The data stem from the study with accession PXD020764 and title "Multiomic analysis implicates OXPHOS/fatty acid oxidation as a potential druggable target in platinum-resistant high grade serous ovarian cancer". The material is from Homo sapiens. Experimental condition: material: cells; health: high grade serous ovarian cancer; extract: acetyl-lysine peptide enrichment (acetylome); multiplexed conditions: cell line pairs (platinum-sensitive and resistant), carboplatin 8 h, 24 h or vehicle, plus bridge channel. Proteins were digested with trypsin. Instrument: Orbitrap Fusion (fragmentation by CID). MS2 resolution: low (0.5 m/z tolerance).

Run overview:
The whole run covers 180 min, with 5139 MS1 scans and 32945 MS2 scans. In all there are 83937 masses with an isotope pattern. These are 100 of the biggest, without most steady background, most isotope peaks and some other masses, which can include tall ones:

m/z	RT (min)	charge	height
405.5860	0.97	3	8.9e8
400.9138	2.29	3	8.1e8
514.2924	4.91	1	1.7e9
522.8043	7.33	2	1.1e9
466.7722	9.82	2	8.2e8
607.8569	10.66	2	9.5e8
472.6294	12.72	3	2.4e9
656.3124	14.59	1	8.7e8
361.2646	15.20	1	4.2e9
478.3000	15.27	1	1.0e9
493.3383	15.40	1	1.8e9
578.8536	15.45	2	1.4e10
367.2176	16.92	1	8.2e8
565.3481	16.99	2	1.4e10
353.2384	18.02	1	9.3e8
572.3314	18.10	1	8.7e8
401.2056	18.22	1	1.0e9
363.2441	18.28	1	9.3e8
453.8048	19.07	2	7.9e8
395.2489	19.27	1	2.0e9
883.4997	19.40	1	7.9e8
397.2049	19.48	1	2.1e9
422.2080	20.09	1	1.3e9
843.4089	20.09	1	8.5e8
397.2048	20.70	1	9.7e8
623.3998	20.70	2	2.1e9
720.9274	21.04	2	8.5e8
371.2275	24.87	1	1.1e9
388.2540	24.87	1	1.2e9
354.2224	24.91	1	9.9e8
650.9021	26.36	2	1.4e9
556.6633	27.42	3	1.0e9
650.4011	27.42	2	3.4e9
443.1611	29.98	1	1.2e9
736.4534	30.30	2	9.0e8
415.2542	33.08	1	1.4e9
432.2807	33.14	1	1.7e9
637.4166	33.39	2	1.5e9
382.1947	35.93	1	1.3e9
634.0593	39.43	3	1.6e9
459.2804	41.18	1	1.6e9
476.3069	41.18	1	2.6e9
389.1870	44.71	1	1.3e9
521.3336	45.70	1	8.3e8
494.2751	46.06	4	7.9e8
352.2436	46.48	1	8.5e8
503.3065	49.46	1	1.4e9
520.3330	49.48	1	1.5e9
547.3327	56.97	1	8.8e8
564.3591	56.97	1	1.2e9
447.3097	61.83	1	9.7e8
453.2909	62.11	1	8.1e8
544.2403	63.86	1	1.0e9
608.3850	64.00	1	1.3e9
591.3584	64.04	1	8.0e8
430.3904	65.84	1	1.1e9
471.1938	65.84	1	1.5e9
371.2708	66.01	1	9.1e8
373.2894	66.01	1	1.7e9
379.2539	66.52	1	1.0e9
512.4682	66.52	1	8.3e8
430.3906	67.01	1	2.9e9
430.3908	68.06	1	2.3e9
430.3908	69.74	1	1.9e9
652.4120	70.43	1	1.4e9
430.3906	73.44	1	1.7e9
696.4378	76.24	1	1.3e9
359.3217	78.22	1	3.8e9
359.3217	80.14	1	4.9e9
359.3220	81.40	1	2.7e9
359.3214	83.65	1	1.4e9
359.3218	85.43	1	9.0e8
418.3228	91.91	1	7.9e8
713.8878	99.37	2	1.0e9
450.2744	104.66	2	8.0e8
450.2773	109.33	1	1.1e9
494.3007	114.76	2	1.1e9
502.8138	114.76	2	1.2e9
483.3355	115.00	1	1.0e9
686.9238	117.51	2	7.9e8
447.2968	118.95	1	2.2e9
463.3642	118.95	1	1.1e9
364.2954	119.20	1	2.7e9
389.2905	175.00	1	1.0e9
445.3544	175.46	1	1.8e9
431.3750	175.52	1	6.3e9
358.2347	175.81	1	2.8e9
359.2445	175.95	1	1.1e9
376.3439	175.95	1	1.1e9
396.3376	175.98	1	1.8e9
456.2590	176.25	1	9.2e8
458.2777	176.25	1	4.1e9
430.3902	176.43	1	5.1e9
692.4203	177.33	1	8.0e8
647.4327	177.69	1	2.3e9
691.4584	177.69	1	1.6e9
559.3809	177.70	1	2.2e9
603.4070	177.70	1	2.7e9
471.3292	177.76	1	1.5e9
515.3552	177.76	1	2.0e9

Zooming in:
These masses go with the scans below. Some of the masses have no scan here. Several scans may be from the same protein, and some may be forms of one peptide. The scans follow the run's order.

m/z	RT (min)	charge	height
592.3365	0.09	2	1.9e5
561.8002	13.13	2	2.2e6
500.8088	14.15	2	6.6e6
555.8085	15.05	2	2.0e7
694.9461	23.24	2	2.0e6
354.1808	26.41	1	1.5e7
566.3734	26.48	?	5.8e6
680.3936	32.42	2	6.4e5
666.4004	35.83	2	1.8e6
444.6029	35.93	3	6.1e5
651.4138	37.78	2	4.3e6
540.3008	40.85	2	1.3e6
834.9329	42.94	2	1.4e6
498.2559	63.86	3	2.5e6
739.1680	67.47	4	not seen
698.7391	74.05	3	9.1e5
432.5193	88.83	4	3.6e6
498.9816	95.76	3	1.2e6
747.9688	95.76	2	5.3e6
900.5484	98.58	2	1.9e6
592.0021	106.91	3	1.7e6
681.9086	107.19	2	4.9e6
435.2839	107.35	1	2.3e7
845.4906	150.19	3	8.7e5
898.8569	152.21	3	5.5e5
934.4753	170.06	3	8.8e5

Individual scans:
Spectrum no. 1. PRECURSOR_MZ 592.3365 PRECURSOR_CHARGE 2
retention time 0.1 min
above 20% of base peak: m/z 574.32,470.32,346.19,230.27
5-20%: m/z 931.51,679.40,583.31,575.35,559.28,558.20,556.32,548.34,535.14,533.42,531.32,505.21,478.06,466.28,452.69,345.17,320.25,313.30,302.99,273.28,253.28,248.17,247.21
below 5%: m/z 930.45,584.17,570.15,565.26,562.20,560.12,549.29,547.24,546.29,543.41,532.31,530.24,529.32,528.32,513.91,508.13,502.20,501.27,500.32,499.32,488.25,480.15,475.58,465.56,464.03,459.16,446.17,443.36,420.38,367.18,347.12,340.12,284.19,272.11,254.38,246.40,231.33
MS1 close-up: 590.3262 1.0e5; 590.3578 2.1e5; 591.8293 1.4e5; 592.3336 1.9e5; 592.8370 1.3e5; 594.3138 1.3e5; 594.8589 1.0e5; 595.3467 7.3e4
Candidate peptides: {"[+229.1629]-HLHTHGPR": "90%"}
Peak assignments:
272.11 → y2
466.28 → y4
367.18 → b1
583.31 → precursor-H2O²⁺

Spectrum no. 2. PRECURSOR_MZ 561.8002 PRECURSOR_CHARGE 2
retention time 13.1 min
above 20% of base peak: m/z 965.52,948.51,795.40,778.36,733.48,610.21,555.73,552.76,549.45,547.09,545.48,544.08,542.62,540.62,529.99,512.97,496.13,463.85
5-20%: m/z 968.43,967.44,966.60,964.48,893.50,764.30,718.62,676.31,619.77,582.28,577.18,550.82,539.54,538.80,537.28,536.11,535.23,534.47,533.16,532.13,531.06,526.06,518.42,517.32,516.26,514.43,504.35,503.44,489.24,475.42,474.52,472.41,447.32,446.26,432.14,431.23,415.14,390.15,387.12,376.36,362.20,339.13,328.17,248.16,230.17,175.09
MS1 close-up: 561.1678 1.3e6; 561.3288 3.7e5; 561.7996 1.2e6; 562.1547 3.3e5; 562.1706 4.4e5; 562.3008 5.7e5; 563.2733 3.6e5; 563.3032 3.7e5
Candidate peptides: {"[+229.1629]-C[+57.0215]GYPAK[+42.0106]R": "95%"}
Peak assignments:
175.09 → y1
512.97 → y4
676.31 → y5
733.48 → y6
390.15 → b1
447.32 → b2
610.21 → b3
778.36 → b5
948.51 → b6
328.17 → y2-NH3
362.20 → a1
582.28 → a3
552.76 → precursor-H2O²⁺

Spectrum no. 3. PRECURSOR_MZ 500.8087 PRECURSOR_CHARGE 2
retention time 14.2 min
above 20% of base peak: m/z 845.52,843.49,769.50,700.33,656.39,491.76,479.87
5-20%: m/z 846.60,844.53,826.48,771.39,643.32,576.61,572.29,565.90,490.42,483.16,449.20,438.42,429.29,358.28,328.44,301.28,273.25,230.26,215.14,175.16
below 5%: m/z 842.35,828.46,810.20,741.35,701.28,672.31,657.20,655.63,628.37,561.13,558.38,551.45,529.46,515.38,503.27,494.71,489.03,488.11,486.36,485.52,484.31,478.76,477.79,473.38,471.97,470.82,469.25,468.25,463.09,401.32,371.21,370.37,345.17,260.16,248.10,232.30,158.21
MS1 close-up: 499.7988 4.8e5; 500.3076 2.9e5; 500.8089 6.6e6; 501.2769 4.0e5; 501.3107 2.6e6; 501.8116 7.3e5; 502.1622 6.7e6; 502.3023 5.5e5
Candidate peptides: {"[+229.1629]-AGAGK[+42.0106]IGR": "80%", "[+229.1629]-QAGVAIGR": "20%"}
Different peptides fit this precursor.
Peak assignments under the best match:
175.16 → y1
232.30 → y2
345.17 → y3
515.38 → y4
572.29 → y5
643.32 → y6
700.33 → y7
301.28 → b1
358.28 → b2
429.29 → b3
486.36 → b4
656.39 → b5
769.50 → b6
826.48 → b7
158.21 → y1-NH3
215.14 → y2-NH3
468.25 → b4-H2O
273.25 → a1
401.32 → a3
628.37 → a5
491.76 → precursor-H2O²⁺
657.20 → b5+i
701.28 → y7+i

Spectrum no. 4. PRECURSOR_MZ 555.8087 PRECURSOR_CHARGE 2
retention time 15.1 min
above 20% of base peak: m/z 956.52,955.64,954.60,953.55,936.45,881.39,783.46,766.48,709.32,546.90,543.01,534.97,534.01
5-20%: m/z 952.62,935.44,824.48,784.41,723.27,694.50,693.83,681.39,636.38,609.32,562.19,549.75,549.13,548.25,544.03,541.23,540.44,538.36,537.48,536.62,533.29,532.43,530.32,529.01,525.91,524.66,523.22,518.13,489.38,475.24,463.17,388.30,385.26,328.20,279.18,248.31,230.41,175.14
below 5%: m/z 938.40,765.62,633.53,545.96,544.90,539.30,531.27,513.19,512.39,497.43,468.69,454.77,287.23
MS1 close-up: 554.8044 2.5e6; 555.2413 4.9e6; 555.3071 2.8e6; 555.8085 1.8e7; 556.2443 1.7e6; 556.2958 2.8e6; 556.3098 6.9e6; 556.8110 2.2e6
Candidate peptides: {"[+229.1629]-GTSSFGK[+42.0106]R": "99%"}
Peak assignments:
175.14 → y1
549.13 → y4
636.38 → y5
723.27 → y6
824.48 → y7
287.23 → b1
388.30 → b2
475.24 → b3
562.19 → b4
709.32 → b5
766.48 → b6
936.45 → b7
328.20 → y2-NH3
385.26 → y3-NH3
546.90 → precursor-H2O²⁺

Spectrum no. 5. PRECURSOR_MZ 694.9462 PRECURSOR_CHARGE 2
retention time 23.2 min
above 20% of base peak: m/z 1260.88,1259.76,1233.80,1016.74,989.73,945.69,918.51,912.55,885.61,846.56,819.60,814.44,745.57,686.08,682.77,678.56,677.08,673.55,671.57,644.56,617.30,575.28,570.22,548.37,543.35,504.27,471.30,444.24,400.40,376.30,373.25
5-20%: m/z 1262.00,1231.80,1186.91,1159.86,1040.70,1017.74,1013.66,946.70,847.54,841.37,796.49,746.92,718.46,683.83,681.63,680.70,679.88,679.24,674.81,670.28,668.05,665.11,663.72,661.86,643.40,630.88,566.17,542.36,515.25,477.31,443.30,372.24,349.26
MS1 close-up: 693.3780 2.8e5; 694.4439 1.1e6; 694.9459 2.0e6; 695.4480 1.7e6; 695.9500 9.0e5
Candidate peptides: {"[+229.1629]-TLVTVAAAGK[+229.1629]": "98%"}
Peak assignments:
376.30 → y1
504.27 → y3
575.28 → y4
745.57 → y6
373.25 → y6²⁺
846.56 → y7
945.69 → y8
444.24 → b2
543.35 → b3
644.56 → b4
814.44 → b6
885.61 → b7
1013.66 → b9
1040.70 → y9-H2O
796.49 → b6-H2O
515.25 → a3
686.08 → precursor-H2O²⁺
847.54 → y7+i
946.70 → y8+i

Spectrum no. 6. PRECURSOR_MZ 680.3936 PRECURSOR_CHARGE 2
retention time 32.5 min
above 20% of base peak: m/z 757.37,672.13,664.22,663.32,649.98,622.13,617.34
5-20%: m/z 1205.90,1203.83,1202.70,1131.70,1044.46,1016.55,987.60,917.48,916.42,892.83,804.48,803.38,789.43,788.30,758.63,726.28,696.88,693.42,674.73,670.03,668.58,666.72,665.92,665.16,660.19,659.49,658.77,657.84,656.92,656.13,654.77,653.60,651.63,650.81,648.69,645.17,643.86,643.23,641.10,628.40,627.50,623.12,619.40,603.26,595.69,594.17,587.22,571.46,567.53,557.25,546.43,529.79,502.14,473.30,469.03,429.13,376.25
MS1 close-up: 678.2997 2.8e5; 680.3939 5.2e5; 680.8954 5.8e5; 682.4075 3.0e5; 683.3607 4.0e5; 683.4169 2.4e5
Candidate peptides: {"[+229.1629]-SGVNSELVK[+42.0106]R": "95%"}
Peak assignments:
557.25 → y4
473.30 → b3
587.22 → b4
803.38 → b6
916.42 → b7
804.48 → b6+i

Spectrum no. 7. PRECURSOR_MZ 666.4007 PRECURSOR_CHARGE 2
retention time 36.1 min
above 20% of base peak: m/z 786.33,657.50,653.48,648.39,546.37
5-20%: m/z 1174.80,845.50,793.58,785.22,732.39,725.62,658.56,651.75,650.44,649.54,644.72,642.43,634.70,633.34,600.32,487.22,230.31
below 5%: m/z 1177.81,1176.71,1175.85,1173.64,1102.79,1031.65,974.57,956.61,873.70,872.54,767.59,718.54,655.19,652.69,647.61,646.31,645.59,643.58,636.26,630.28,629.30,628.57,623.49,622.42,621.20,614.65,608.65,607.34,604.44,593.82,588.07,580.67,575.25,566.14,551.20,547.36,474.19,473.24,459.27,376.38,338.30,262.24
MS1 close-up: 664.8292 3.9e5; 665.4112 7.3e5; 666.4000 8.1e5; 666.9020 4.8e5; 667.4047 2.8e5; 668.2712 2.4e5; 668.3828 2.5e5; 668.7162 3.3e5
Candidate peptides: {"[+229.1629]-AGELADK[+42.0106]K[+229.1629]": "99%"}
Peak assignments:
376.38 → y1
546.37 → y2
732.39 → y4
845.50 → y5
974.57 → y6
1031.65 → y7
487.22 → b3
600.32 → b4
786.33 → b6
653.48 → b5-H2O
459.27 → a3
657.50 → precursor-H2O²⁺
547.36 → y2+i

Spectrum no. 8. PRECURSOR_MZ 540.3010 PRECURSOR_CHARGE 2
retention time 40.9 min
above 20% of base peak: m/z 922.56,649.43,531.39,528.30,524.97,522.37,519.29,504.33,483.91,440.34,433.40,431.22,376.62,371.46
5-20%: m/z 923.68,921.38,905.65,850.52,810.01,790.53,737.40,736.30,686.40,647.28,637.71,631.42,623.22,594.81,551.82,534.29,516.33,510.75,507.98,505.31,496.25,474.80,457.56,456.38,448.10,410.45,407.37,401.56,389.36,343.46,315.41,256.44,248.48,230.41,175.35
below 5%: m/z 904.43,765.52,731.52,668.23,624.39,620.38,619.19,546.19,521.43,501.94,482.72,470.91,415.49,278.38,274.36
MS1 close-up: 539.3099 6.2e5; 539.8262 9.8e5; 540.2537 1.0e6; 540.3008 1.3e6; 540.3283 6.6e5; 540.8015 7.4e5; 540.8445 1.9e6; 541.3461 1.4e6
Candidate peptides: {"[+42.0106]-AFK[+42.0106]DTGK[+229.1629]": "99%"}
Peak assignments:
433.40 → y2
534.29 → y3
649.43 → y4
410.45 → y5²⁺
483.91 → y6²⁺
431.22 → b3
546.19 → b4
647.28 → b5
516.33 → y3-H2O
631.42 → y4-H2O
528.30 → b4-H2O
686.40 → b6-H2O
531.39 → precursor-H2O²⁺

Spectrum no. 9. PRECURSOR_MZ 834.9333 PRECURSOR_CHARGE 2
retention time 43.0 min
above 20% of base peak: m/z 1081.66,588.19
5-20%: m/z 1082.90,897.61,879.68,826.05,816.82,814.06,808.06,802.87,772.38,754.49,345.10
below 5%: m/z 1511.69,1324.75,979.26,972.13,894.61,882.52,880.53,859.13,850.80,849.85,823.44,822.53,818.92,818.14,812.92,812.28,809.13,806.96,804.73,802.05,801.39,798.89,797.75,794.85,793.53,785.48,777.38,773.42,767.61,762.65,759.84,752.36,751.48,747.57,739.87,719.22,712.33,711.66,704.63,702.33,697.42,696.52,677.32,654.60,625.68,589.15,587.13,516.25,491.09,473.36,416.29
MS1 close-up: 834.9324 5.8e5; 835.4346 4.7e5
Candidate peptides: {"[+229.1629]-DAGDPSPPNK[+42.0106]MLR": "99%"}
Peak assignments:
897.61 → y7
1081.66 → y9
345.10 → b1
416.29 → b2
473.36 → b3
588.19 → b4
772.38 → b6
826.05 → precursor-H2O²⁺
773.42 → b6+i

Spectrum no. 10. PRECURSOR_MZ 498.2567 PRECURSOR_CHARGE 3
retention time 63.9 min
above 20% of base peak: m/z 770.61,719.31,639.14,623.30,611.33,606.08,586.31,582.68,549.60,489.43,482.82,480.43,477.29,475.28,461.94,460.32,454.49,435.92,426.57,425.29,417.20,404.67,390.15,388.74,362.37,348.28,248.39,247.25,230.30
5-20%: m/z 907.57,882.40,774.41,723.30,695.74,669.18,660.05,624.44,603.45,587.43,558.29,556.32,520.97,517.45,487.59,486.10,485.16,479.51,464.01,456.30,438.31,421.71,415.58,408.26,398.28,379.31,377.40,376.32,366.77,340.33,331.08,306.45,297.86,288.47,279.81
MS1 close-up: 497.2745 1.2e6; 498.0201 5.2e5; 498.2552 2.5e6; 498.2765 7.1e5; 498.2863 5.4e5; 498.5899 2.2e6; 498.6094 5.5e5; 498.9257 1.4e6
Candidate peptides: {"[+229.1629]-YYYYWHLR": "90%"}
Peak assignments:
425.29 → y3
611.33 → y4
306.45 → y4²⁺
774.41 → y5
556.32 → b2
719.31 → b3
882.40 → b4
603.45 → b6²⁺
660.05 → b7²⁺
408.26 → y3-NH3

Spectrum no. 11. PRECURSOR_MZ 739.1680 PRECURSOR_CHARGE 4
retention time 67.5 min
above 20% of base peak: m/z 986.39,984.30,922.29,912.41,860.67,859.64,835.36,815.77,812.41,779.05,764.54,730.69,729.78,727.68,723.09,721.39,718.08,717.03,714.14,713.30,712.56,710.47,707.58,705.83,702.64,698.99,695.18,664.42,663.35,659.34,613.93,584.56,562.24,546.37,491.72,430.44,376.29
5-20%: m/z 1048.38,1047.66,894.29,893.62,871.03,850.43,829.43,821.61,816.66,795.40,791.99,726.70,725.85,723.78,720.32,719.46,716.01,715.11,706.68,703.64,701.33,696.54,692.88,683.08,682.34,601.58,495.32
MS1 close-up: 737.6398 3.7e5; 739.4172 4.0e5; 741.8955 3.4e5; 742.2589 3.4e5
Candidate peptides: {"[+229.1629]-VSTPVVK[+42.0106]QGPVSQSATQQPVTADK[+229.1629] at M+1": "99%"}
Peak assignments:
376.29 → y1
562.24 → y3
663.35 → y4
859.64 → y6
430.44 → y6²⁺
795.40 → y13²⁺
893.62 → y15²⁺
922.29 → y16²⁺
713.30 → b5
812.41 → b6
491.72 → b7²⁺
584.56 → b9²⁺
725.85 → b12²⁺
1047.66 → b18²⁺
664.42 → y4+i
860.67 → y6+i

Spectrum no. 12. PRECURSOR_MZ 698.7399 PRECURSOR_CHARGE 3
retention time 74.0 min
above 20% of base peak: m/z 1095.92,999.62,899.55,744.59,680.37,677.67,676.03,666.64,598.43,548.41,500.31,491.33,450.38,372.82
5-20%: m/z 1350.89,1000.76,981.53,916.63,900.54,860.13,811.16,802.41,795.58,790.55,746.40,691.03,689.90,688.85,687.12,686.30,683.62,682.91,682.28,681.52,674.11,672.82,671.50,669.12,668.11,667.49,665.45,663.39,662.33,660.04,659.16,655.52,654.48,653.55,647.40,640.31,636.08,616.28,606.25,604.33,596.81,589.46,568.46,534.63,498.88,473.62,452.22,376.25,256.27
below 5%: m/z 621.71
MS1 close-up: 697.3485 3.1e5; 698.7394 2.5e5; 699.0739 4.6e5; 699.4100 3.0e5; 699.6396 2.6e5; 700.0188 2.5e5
Candidate peptides: {"[+229.1629]-LASPMK[+42.0106]PVPGTPPSSK[+229.1629]": "99%"}
Peak assignments:
376.25 → y1
647.40 → y4
744.59 → y5
372.82 → y5²⁺
999.62 → y8
500.31 → y8²⁺
683.62 → y11²⁺
899.55 → b6
450.38 → b6²⁺
498.88 → b7²⁺
548.41 → b8²⁺
596.81 → b9²⁺
1350.89 → b11
676.03 → b11²⁺
860.13 → b15²⁺
491.33 → y8-H2O²⁺
589.46 → y10-H2O²⁺
598.43 → b4 or y10²⁺
900.54 → b6+i
1000.76 → y8+i

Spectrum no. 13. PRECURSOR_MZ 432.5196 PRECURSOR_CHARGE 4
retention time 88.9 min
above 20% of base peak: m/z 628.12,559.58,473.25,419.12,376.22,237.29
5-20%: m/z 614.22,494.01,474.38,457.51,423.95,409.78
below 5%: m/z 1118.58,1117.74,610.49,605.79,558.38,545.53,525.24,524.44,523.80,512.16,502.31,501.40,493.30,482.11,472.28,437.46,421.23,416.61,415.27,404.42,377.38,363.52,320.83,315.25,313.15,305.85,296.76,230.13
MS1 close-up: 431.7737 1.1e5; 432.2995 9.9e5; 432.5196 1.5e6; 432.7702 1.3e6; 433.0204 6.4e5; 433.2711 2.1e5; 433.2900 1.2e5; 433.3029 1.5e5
Candidate peptides: {"[+229.1629]-RILNFLMHPK[+229.1629]": "99%"}
Peak assignments:
376.22 → y1
473.25 → y2
237.29 → y2²⁺
558.38 → y7²⁺
494.01 → b6²⁺
559.58 → b7²⁺
628.12 → b8²⁺
605.79 → y8-H2O²⁺
377.38 → y1+i
474.38 → y2+i

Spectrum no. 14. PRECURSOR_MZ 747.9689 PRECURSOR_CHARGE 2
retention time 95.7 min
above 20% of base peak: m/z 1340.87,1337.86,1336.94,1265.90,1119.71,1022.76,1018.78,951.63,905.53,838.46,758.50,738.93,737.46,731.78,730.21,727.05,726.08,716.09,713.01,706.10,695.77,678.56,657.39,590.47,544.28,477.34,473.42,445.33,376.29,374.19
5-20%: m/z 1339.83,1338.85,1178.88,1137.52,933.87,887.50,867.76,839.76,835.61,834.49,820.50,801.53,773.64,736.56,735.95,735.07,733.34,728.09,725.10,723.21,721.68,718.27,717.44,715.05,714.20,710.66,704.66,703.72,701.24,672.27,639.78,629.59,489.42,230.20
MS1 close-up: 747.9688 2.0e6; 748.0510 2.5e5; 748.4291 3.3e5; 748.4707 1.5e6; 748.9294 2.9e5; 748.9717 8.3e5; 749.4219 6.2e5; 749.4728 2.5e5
Candidate peptides: {"[+229.1629]-SGVAITFLTK[+229.1629]": "99%"}
Peak assignments:
376.29 → y1
477.34 → y2
590.47 → y3
737.46 → y4
838.46 → y5
951.63 → y6
1022.76 → y7
1178.88 → y9
374.19 → b2
473.42 → b3
544.28 → b4
657.39 → b5
758.50 → b6
905.53 → b7
1119.71 → b9
820.50 → y5-H2O
887.50 → b7-H2O
445.33 → a3
738.93 → precursor-H2O²⁺

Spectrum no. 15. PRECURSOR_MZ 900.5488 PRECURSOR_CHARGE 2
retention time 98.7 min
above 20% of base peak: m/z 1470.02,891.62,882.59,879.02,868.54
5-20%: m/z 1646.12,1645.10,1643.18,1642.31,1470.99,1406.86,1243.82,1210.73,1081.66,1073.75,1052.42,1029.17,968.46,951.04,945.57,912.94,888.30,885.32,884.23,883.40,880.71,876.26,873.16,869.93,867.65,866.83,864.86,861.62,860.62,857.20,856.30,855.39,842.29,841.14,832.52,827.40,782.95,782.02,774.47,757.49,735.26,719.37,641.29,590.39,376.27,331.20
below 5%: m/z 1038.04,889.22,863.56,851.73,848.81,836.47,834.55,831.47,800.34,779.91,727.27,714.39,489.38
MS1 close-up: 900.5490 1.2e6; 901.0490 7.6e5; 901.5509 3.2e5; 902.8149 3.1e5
Candidate peptides: {"[+229.1629]-TPEK[+42.0106]QLLETLK[+229.1629]": "99%"}
Peak assignments:
376.27 → y1
489.38 → y2
590.39 → y3
719.37 → y4
832.52 → y5
945.57 → y6
1073.75 → y7
1243.82 → y8
1470.02 → y10
331.20 → b1
727.27 → b4
855.39 → b5
968.46 → b6
1081.66 → b7
1210.73 → b8
1406.86 → b10-H2O
891.62 → precursor-H2O²⁺
856.30 → b5+i
1470.99 → y10+i

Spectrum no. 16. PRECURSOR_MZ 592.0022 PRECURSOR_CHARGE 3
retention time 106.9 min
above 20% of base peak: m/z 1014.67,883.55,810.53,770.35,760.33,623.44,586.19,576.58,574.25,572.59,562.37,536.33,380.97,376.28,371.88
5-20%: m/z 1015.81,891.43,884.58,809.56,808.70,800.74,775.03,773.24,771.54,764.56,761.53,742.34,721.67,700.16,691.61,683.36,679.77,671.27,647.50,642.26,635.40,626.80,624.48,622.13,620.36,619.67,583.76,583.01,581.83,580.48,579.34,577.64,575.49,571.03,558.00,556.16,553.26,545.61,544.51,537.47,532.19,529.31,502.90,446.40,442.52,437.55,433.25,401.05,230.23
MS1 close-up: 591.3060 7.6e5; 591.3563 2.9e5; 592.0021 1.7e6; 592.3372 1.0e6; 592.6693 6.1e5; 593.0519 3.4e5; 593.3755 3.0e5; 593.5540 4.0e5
Candidate peptides: {"[+229.1629]-WILQLMHSC[+57.0215]K[+229.1629]": "99%"}
Peak assignments:
376.28 → y1
536.33 → y2
760.33 → y4
380.97 → y4²⁺
891.43 → y5
446.40 → y5²⁺
502.90 → y6²⁺
529.31 → b2
770.35 → b4
883.55 → b5
442.52 → b5²⁺
1014.67 → b6
576.58 → b7²⁺
700.16 → b9²⁺
742.34 → y4-H2O
433.25 → b5-H2O²⁺
623.44 → y8²⁺ or y3
586.19 → precursor-H2O³⁺
537.47 → y2+i
771.54 → b4+i
884.58 → b5+i
1015.81 → b6+i

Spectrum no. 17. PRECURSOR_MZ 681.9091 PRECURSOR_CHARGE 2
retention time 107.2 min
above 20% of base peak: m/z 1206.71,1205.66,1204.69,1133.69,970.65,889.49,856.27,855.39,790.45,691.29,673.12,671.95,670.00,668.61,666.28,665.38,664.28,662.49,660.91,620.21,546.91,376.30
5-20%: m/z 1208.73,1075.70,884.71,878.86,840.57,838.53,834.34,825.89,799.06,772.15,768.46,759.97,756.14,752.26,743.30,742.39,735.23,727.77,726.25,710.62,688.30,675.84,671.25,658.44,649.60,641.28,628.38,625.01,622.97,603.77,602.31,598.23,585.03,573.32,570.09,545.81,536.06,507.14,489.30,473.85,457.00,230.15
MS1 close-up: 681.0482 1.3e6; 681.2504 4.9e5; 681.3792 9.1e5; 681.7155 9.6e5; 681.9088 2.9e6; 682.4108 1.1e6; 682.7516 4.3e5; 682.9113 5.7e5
Candidate peptides: {"[+229.1629]-YNLAVVWLR": "99%"}
Peak assignments:
573.32 → y4
970.65 → y8
507.14 → b2
620.21 → b3
691.29 → b4
790.45 → b5
889.49 → b6
1075.70 → b7
489.30 → b2-H2O
602.31 → b3-H2O
673.12 → precursor-H2O²⁺

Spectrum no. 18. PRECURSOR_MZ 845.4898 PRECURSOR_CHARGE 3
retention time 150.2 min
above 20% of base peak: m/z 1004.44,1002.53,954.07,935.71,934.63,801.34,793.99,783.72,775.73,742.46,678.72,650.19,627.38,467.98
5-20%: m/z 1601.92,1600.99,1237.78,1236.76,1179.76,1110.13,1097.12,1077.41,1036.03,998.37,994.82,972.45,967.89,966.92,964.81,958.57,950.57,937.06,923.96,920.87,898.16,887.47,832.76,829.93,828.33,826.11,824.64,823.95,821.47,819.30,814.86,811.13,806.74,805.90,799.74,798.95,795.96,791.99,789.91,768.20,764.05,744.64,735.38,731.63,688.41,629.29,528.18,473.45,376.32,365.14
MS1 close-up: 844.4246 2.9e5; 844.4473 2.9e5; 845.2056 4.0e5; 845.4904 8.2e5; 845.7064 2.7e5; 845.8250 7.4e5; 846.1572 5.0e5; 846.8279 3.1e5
Candidate peptides: {"[+42.0106]-ATGANATPLGK[+42.0106]LGPPGLPPLPGPK[+229.1629]": "99%"}
Peak assignments:
376.32 → y1
473.45 → y2
627.38 → y4
934.63 → y7
467.98 → y7²⁺
650.19 → y11²⁺
678.72 → y12²⁺
954.07 → y17²⁺
1004.44 → y18²⁺
1097.12 → y20²⁺
731.63 → y20³⁺
528.18 → b6
629.29 → b7
1179.76 → b12
1236.76 → b13
744.64 → b16²⁺
1600.99 → b17
801.34 → b17²⁺
898.16 → b19²⁺
821.47 → b9-H2O
791.99 → b17-H2O²⁺
735.38 → y13²⁺ or b16-H2O²⁺
935.71 → y7+i
1237.78 → b13+i
1601.92 → b17+i

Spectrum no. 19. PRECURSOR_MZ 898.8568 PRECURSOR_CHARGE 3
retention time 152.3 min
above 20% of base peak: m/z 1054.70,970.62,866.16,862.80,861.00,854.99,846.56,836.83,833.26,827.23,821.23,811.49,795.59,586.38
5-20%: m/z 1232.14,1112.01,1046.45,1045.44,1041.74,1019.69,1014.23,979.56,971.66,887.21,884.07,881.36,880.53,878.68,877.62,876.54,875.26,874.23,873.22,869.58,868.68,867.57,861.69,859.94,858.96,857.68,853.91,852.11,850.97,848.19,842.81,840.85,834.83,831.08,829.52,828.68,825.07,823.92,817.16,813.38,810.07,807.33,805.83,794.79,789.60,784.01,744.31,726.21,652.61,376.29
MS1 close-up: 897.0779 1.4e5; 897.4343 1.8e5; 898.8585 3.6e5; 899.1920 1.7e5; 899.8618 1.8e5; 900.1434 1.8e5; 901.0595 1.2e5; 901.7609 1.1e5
Candidate peptides: no peptide assigned

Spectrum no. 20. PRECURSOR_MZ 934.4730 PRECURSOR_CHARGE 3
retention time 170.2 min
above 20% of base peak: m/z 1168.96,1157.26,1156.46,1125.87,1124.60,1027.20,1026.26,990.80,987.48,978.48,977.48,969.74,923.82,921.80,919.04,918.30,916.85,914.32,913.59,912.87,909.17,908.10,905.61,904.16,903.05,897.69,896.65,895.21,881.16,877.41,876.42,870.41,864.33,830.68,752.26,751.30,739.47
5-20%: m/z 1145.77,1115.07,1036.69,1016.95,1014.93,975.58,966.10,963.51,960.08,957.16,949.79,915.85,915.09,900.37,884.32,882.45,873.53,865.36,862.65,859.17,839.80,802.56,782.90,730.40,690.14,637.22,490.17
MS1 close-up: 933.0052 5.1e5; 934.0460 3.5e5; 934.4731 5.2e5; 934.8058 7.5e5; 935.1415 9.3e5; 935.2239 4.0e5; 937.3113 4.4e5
Candidate peptides: {"[+229.1629]-SELMSVTPNTGMSLFIINFEEGR": "90%"}
Peak assignments:
490.17 → y4
637.22 → y5
751.30 → y6
1124.60 → y9
963.51 → y17²⁺
876.42 → b6
739.47 → b12²⁺
782.90 → b13²⁺
969.74 → b16²⁺
1026.26 → b17²⁺
864.33 → y7 or y15²⁺
904.16 → b15-H2O²⁺ or y16-H2O²⁺
912.87 → y16²⁺ or b15²⁺
977.48 → y8 or b7
752.26 → y6+i
877.41 → b6+i

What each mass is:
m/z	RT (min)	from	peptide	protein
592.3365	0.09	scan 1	[+229.1629]-HLHTHGPR	YY1
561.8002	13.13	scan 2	[+229.1629]-C[+57.0215]GYPAK[+42.0106]R	RPL37
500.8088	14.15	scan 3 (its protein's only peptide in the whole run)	[+229.1629]-AGAGK[+42.0106]IGR (uncertain)	BMAL1, if the peptide is right (rests on one peptide)
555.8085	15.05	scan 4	[+229.1629]-GTSSFGK[+42.0106]R	RPL37
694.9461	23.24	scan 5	[+229.1629]-TLVTVAAAGK[+229.1629]	YY1
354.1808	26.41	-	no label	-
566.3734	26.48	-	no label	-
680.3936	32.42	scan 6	[+229.1629]-SGVNSELVK[+42.0106]R	DEK
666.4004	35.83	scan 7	[+229.1629]-AGELADK[+42.0106]K[+229.1629]	DDX23
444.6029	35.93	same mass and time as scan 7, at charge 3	[+229.1629]-AGELADK[+42.0106]K[+229.1629]	DDX23
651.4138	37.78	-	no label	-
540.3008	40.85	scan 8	[+42.0106]-AFK[+42.0106]DTGK[+229.1629]	RPS20
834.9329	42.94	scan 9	[+229.1629]-DAGDPSPPNK[+42.0106]MLR	WAC
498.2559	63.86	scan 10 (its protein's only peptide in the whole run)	[+229.1629]-YYYYWHLR	FRMD6 (rests on one peptide)
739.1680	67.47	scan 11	[+229.1629]-VSTPVVK[+42.0106]QGPVSQSATQQPVTADK[+229.1629] at M+1	WAC
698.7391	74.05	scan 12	[+229.1629]-LASPMK[+42.0106]PVPGTPPSSK[+229.1629]	MED1
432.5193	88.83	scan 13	[+229.1629]-RILNFLMHPK[+229.1629]	DEK
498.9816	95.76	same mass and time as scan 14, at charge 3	[+229.1629]-SGVAITFLTK[+229.1629]	DDX23
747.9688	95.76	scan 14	[+229.1629]-SGVAITFLTK[+229.1629]	DDX23
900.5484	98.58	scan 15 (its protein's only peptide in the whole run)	[+229.1629]-TPEK[+42.0106]QLLETLK[+229.1629]	CASP8AP2 (rests on one peptide)
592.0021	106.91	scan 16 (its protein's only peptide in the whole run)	[+229.1629]-WILQLMHSC[+57.0215]K[+229.1629]	EXOC2 (rests on one peptide)
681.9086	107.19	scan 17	[+229.1629]-YNLAVVWLR	GTF3C3
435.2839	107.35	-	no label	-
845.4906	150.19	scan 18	[+42.0106]-ATGANATPLGK[+42.0106]LGPPGLPPLPGPK[+229.1629]	SF1
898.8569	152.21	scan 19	no label	-
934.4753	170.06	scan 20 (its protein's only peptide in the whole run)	[+229.1629]-SELMSVTPNTGMSLFIINFEEGR	TIGAR (rests on one peptide)

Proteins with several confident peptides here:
- Scans 1 and 5: 2 peptides of Transcriptional repressor protein YY1 (YY1, P25490). These scans cover residues 149-158 and 316-323 of its 414 residues.
- Scans 2 and 4: 2 peptides of Large ribosomal subunit protein eL37 (RPL37, P61927). These scans cover residues 4-11 and 37-43 of its 97 residues.
- Scans 6 and 13: 2 peptides of Protein DEK (DEK, P35659). These scans cover residues 169-187 of its 375 residues.
- Scans 7 and 14: 2 peptides of Probable ATP-dependent RNA helicase DDX23 (DDX23, Q9BUQ8). These scans cover residues 2-9 and 761-770 of its 820 residues.
- Scans 9 and 11: 2 peptides of WW domain-containing adapter protein with coiled-coil (WAC, Q9BTA9). These scans cover residues 48-60 and 480-503 of its 647 residues.